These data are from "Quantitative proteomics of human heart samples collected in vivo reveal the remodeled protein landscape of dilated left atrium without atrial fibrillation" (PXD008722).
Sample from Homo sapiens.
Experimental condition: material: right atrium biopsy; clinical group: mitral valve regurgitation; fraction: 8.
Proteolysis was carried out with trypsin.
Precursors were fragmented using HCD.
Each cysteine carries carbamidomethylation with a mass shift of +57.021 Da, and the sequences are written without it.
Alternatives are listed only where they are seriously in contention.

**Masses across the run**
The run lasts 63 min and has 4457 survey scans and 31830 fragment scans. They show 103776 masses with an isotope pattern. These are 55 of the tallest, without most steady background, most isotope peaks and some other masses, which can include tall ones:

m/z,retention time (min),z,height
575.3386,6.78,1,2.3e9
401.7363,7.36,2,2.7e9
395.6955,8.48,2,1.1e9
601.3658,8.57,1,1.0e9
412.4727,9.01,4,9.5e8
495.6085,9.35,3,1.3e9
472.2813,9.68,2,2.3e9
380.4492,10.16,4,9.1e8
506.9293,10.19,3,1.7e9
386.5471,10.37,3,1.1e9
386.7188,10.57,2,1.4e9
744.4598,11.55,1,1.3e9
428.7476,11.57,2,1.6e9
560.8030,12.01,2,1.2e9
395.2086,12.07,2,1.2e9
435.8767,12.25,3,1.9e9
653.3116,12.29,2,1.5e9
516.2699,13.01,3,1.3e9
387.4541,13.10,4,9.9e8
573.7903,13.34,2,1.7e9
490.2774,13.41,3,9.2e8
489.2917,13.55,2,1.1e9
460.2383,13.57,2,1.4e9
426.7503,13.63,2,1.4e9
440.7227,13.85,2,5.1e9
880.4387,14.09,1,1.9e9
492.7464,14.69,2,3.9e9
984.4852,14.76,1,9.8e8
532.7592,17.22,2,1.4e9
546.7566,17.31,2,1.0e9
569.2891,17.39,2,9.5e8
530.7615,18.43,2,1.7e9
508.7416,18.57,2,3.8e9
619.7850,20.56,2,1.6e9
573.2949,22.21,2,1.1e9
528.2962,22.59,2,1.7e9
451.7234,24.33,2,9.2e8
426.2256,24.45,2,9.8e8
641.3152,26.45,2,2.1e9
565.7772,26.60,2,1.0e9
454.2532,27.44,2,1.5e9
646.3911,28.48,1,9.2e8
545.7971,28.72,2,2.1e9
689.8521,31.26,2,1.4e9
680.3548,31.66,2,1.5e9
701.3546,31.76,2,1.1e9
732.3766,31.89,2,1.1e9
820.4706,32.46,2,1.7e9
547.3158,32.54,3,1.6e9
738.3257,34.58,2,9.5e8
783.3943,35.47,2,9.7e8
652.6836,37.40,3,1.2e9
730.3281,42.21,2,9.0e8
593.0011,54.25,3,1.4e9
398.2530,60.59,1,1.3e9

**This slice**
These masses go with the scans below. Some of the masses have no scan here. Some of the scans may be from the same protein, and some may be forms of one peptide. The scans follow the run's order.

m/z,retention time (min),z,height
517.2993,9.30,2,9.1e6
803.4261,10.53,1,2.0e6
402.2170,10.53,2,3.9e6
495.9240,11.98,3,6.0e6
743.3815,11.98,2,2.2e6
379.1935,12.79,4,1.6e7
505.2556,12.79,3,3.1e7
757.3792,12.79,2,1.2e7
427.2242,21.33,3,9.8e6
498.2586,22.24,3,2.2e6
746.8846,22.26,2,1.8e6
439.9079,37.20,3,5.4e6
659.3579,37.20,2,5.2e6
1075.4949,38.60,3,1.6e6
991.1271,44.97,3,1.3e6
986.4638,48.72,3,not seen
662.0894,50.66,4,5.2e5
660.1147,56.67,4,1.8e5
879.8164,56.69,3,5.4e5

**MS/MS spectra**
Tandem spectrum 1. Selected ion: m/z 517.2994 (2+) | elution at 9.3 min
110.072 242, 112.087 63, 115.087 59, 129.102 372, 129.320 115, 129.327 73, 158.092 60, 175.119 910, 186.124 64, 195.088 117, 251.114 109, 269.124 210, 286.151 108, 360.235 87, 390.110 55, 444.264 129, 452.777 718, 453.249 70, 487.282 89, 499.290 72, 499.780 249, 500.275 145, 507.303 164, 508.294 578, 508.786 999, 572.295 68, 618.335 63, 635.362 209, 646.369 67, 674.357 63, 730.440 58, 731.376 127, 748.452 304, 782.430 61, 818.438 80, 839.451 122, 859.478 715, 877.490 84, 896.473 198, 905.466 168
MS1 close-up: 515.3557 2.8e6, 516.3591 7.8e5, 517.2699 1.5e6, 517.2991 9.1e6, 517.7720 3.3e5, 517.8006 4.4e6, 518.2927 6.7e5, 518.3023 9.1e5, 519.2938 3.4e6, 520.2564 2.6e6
Candidates:
* ERIQFGKR (prob. 99%)
Protein: Short/branched chain specific acyl-CoA dehydrogenase, mitochondrial (ACADSB, P45954)
Marked peaks:
175.12 y1
360.24 y3
507.30 y4
635.36 y5
748.45 y6
452.78 y7++
286.15 b2
674.36 b5
731.38 b6
859.48 b7
158.09 y1-NH3
618.34 y5-NH3
444.26 y7-NH3++
269.12 b2-NH3
646.37 a5
508.29 parent-H2O++
508.79 parent-NH3++
186.12 int GK
112.09 imm(R-NH3)

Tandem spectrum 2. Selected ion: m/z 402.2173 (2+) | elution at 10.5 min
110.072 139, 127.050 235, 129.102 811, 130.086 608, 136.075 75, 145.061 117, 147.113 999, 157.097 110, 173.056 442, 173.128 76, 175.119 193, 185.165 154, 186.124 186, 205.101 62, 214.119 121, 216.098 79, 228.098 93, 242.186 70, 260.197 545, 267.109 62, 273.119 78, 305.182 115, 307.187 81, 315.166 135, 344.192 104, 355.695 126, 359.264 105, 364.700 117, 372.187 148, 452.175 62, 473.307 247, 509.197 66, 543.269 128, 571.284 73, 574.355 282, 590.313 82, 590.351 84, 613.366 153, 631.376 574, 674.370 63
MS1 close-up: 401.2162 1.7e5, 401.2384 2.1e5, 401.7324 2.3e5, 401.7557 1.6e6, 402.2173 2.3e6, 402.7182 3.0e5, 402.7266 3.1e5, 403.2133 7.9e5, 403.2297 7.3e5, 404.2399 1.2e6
Candidates:
* GN(+0.98)GTNVIK (prob. 95%)
Protein: Mitochondrial adenyl nucleotide antiporter SLC25A24 (SLC25A24, Q6NUK1)
Marked peaks:
147.11 y1
260.20 y2
359.26 y3
473.31 y4
574.36 y5
631.38 y6
173.06 b2
129.10 y1-H2O
130.09 y1-NH3
242.19 y2-H2O
613.37 y6-H2O
307.19 y6-H2O++
364.70 y7-H2O++
145.06 a2
186.12 int NV-CO
214.12 int NV
216.10 int TN
273.12 int GTN
315.17 int TNV
372.19 int GTNV

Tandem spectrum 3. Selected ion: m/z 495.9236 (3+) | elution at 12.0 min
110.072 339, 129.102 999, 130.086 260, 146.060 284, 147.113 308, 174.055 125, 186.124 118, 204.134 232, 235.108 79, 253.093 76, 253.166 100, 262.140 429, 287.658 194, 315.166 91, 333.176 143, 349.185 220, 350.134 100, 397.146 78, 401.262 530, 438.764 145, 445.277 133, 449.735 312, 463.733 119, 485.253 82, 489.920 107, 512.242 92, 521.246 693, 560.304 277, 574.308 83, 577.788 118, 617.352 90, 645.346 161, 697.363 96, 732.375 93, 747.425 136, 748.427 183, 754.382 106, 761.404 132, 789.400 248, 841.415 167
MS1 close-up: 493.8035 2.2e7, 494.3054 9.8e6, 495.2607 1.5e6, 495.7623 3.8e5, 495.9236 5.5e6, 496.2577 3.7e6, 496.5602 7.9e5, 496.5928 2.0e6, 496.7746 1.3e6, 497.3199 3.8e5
Candidates:
* LRNW(+3.99)ASGHDLQGK (prob. 85%)
Protein: NADH dehydrogenase [ubiquinone] 1 alpha subcomplex subunit 7 (NDUFA7, O95182)
Marked peaks:
147.11 y1
204.13 y2
445.28 y4
560.30 y5
697.36 y6
349.19 y6++
754.38 y7
841.42 y8
574.31 b4
287.66 b4++
645.35 b5
732.38 b6
789.40 b7
463.73 b8++
521.25 b9++
577.79 b10++
129.10 y1-H2O
130.09 y1-NH3
186.12 y2-H2O
315.17 y3-NH3
253.17 b2-NH3
512.24 b9-H2O++
617.35 a5
761.40 a7
489.92 parent-H2O+++
253.09 int HD
397.15 int SGHD
110.07 imm(H)

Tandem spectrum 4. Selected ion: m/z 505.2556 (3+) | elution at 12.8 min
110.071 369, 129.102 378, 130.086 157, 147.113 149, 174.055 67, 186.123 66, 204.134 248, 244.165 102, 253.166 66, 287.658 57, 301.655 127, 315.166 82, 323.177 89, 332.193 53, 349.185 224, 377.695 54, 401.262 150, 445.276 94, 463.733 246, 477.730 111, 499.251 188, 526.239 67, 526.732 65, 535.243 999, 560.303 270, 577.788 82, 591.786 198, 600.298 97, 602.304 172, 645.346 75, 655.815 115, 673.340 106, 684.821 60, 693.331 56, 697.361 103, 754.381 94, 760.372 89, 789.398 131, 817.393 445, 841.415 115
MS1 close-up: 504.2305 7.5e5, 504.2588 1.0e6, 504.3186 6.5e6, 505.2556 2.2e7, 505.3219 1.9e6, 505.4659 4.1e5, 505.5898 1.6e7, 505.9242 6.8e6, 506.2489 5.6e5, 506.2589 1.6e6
Compared with scan 3, this peptide measures about 28.00 Da heavier. The peaks in common include that scan's y1, y2, y4, y5, y6, y6++, y7 and y8. Shifted by that mass, divided by the ion's charge: that scan's b4 to 602.30, b4++ to 301.66, b5 to 673.34, b6 to 760.37, b7 to 817.39.
Candidates:
* LRNW(+31.99)ASGHDLQGK (prob. 85%)
Protein: NADH dehydrogenase [ubiquinone] 1 alpha subcomplex subunit 7 (NDUFA7, O95182)
Marked peaks:
147.11 y1
204.13 y2
332.19 y3
445.28 y4
560.30 y5
697.36 y6
349.19 y6++
754.38 y7
377.70 y7++
841.42 y8
602.30 b4
301.66 b4++
673.34 b5
760.37 b6
817.39 b7
477.73 b8++
535.24 b9++
591.79 b10++
655.82 b11++
129.10 y1-H2O
130.09 y1-NH3
186.12 y2-H2O
315.17 y3-NH3
253.17 b2-NH3
526.24 b9-H2O++
526.73 b9-NH3++
645.35 a5
789.40 a7
499.25 parent-H2O+++
110.07 imm(H)

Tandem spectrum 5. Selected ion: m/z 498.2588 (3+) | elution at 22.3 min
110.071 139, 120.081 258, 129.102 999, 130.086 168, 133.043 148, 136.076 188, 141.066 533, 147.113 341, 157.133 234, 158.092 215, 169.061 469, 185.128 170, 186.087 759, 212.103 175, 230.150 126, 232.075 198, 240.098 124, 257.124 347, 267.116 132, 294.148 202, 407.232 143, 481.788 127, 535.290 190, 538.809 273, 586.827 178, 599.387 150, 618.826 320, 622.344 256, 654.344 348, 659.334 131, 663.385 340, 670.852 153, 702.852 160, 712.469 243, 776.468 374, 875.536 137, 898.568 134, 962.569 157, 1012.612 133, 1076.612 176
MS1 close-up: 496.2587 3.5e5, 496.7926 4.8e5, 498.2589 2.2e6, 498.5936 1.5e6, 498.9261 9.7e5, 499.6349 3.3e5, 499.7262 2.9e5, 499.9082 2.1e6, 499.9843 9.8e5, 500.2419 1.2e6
Candidates:
* ANACNSVIKQLM(+15.99)K (prob. 99%)
Protein: Sarcoplasmic/endoplasmic reticulum calcium ATPase 2 (ATP2A2, P16615)
Marked peaks:
147.11 y1
294.15 y2
407.23 y3
535.29 y4
663.39 y5
776.47 y6
875.54 y7
962.57 y8
481.79 y8++
1076.61 y9
538.81 y9++
618.83 y10++
654.34 y11++
186.09 b2
257.12 b3
129.10 y1-H2O
130.09 y1-NH3
230.15 y2-CH4SO
599.39 y5-CH4SO
712.47 y6-CH4SO
898.57 y8-CH4SO
1012.61 y9-CH4SO
586.83 y10-CH4SO++
622.34 y11-CH4SO++
702.85 y12-NH3++
169.06 b2-NH3
240.10 b3-NH3
158.09 a2
232.08 int AC
133.04 imm(C(cam))

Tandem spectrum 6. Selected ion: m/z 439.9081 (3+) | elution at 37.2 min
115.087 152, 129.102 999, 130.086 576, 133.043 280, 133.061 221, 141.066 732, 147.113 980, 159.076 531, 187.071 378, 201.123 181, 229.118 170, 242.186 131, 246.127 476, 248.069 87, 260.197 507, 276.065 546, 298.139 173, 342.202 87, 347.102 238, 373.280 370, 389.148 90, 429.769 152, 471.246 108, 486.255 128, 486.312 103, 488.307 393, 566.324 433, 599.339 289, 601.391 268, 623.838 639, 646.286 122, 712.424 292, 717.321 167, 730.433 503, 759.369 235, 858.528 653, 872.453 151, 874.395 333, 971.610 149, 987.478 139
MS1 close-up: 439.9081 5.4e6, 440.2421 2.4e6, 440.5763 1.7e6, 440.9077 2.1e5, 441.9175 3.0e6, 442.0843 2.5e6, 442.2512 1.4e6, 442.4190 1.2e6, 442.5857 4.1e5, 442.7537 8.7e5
Candidates:
* ADCIKEIDLLK (prob. 99%)
Protein: Serine/threonine-protein kinase Nek7 (NEK7, Q8TDX7)
Marked peaks:
147.11 y1
260.20 y2
373.28 y3
488.31 y4
601.39 y5
730.43 y6
858.53 y7
429.77 y7++
971.61 y8
486.31 y8++
566.32 y9++
623.84 y10++
187.07 b2
347.10 b3
717.32 b6
129.10 y1-H2O
130.09 y1-NH3
242.19 y2-H2O
712.42 y6-H2O
159.08 a2
201.12 int ID-CO
229.12 int ID
248.07 int DC-CO
276.07 int DC
342.20 int IDL
389.15 int DCI
471.25 int EIDL
486.26 int KEID
133.04 imm(C(cam))

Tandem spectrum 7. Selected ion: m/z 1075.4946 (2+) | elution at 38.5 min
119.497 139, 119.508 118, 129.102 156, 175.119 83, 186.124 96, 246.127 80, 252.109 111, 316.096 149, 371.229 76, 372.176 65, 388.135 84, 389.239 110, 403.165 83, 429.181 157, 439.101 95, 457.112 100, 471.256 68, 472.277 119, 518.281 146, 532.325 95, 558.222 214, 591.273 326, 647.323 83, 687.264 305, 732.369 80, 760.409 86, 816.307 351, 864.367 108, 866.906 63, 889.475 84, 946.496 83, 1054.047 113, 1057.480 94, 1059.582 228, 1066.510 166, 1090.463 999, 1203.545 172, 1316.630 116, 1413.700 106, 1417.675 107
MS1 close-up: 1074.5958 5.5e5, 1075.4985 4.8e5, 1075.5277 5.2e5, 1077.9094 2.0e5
Candidates:
* CIEWM(+15.99)GGVGYTKDYPVEK via the M+2 peak (prob. 50%)
* CIEW(+15.99)MGGVGYTKDYPVEK via the M+2 peak (prob. 10%)
Protein: Short/branched chain specific acyl-CoA dehydrogenase, mitochondrial (ACADSB, P45954), if the peptide is right
Marked peaks (first sequence):
472.28 y4
403.17 b3
129.10 y1-H2O
732.37 y6-H2O
246.13 a2

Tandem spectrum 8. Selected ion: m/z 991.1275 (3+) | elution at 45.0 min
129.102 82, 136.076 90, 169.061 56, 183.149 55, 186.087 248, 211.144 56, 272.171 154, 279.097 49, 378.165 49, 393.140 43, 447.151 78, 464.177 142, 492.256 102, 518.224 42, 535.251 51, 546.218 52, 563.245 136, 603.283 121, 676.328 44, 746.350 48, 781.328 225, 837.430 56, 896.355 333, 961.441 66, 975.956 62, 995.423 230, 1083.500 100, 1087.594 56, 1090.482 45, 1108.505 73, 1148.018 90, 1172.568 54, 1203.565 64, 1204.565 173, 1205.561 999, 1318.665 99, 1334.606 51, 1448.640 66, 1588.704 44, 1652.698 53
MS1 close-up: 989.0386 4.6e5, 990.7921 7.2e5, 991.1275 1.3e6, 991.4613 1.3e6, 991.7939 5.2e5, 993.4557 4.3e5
Candidates:
* ANYDVLESQKGIGM(+15.99)NEPLVDCEGYPR via the M+1 peak (prob. 99%)
Protein: 26S proteasome non-ATPase regulatory subunit 9 (PSMD9, O00233)
Marked peaks:
272.17 y2
492.26 y4
781.33 y6
896.36 y7
995.42 y8
1108.51 y9
1334.61 y11
1448.64 y12
1652.70 y14
975.96 y17++
1083.50 y19++
1148.02 y20++
1204.57 y21++
186.09 b2
464.18 b4
563.25 b5
676.33 b6
1318.67 b12
1588.70 y14-CH4SO
1172.57 y21-CH4SO++
169.06 b2-NH3
447.15 b4-NH3
546.22 b5-NH3
535.25 a5
183.15 int PL-CO
211.14 int PL
279.10 int YD
378.17 int YDV
393.14 int NYD
136.08 imm(Y)

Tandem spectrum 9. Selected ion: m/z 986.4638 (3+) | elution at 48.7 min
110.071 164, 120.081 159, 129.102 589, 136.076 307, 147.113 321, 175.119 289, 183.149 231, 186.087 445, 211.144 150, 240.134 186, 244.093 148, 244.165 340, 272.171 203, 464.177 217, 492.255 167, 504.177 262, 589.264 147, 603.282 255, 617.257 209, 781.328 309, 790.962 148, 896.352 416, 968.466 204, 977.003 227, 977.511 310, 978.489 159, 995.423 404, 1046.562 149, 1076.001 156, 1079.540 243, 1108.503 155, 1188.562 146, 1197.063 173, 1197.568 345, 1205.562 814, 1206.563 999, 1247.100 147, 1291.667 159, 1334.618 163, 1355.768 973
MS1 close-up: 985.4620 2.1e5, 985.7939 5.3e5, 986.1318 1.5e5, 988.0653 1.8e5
Candidates:
* ANYDVLESQKGIGMNEPLVDCEGYPR via the M+3 peak (prob. 55%)
* ANYDVLESQKGIGMN(+0.98)EPLVDCEGYPR via the M+2 peak (prob. 20%)
* ANYDVLESQ(+0.98)KGIGMNEPLVDCEGYPR via the M+2 peak (prob. 15%)
Protein: 26S proteasome non-ATPase regulatory subunit 9 (PSMD9, O00233)
Marked peaks (first sequence):
175.12 y1
272.17 y2
492.26 y4
781.33 y6
896.35 y7
995.42 y8
1108.50 y9
1334.62 y11
186.09 b2
464.18 b4
1205.56 b11
1188.56 b11-NH3
504.18 int VDCE
136.08 imm(Y)
1206.56 b11 iso1

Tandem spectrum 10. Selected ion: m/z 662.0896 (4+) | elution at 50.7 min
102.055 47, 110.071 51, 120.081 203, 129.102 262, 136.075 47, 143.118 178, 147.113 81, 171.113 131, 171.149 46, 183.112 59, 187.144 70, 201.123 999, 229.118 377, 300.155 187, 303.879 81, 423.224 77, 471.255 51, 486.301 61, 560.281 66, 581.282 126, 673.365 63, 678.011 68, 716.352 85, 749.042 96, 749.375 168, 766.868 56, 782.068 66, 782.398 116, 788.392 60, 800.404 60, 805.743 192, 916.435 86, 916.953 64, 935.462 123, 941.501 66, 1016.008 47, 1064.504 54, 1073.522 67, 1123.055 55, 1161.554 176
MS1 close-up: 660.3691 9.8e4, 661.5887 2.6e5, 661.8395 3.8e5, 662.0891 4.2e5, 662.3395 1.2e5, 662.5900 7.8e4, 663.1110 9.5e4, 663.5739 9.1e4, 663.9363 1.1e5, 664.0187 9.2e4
Candidates:
* DLAVVDAKDAIKENPEFDLHFEK via the M+2 peak (prob. 99%)
Protein: Exocyst complex component 1 (EXOC1, Q9NV70)
Marked peaks:
147.11 y1
423.22 y3
560.28 y4
673.37 y5
788.39 y6
935.46 y7
1064.50 y8
1161.55 y9
581.28 y9++
766.87 y12++
1016.01 y17++
1073.52 y18++
1123.06 y19++
749.04 y19+++
782.07 y20+++
805.74 y21+++
229.12 b2
300.16 b3
129.10 y1-H2O
201.12 a2
143.12 int AV-CO
171.11 int AV
102.06 imm(E)
110.07 imm(H)
120.08 imm(F)
749.38 y19+++ iso1
782.40 y20+++ iso1

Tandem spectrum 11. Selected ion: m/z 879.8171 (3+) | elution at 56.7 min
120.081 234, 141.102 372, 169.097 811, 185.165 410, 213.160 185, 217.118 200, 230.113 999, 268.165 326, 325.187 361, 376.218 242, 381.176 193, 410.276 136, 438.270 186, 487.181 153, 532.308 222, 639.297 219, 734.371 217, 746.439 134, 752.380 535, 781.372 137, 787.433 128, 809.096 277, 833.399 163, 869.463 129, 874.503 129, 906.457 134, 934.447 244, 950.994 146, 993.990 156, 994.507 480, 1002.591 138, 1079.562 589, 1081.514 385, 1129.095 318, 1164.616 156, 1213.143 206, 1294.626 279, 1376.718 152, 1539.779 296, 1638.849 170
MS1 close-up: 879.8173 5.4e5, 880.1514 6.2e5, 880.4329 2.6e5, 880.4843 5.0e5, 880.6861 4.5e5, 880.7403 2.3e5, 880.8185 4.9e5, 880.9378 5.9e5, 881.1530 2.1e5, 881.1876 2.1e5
Candidates:
* VLPAVGISYVVYENMKQTLGVTQK (prob. 99%)
Protein: Mitochondrial adenyl nucleotide antiporter SLC25A24 (SLC25A24, Q6NUK1)
Marked peaks:
376.22 y3
532.31 y5
746.44 y7
874.50 y8
1002.59 y9
1376.72 y12
1539.78 y13
1638.85 y14
869.46 y15++
950.99 y16++
994.51 y17++
1079.56 y19++
1129.10 y20++
1164.62 y21++
1213.14 y22++
809.10 y22+++
213.16 b2
185.17 a2
268.17 int PAV
325.19 int PAVG
438.27 int PAVGI

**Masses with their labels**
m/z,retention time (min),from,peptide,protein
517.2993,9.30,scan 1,ERIQFGKR,ACADSB
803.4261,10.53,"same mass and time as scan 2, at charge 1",GN(+0.98)GTNVIK,SLC25A24
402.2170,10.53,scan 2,GN(+0.98)GTNVIK,SLC25A24
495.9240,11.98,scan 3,LRNW(+3.99)ASGHDLQGK,NDUFA7
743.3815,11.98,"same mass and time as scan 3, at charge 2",LRNW(+3.99)ASGHDLQGK,NDUFA7
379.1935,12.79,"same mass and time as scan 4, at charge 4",LRNW(+31.99)ASGHDLQGK,NDUFA7
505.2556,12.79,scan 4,LRNW(+31.99)ASGHDLQGK,NDUFA7
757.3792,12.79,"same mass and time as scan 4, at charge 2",LRNW(+31.99)ASGHDLQGK,NDUFA7
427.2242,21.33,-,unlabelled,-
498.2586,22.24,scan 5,ANACNSVIKQLM(+15.99)K,ATP2A2
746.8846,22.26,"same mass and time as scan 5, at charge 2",ANACNSVIKQLM(+15.99)K,ATP2A2
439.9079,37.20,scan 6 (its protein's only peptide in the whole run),ADCIKEIDLLK,NEK7 (rests on one peptide)
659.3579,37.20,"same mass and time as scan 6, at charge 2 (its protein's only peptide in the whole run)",ADCIKEIDLLK,NEK7 (rests on one peptide)
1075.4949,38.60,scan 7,CIEWM(+15.99)GGVGYTKDYPVEK via the M+2 peak (only a guess),"ACADSB, if the peptide is right"
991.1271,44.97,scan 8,ANYDVLESQKGIGM(+15.99)NEPLVDCEGYPR via the M+1 peak,PSMD9
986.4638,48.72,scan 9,ANYDVLESQKGIGMNEPLVDCEGYPR via the M+3 peak (uncertain),PSMD9
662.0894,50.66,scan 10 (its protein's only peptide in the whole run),DLAVVDAKDAIKENPEFDLHFEK via the M+2 peak,EXOC1 (rests on one peptide)
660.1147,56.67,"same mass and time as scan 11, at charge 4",VLPAVGISYVVYENMKQTLGVTQK,SLC25A24
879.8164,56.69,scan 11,VLPAVGISYVVYENMKQTLGVTQK,SLC25A24

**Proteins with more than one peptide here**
- Scans 2 and 11: 2 peptides of Mitochondrial adenyl nucleotide antiporter SLC25A24 (SLC25A24, Q6NUK1). These scans cover residues 253-260 and 454-477 of its 477 residues.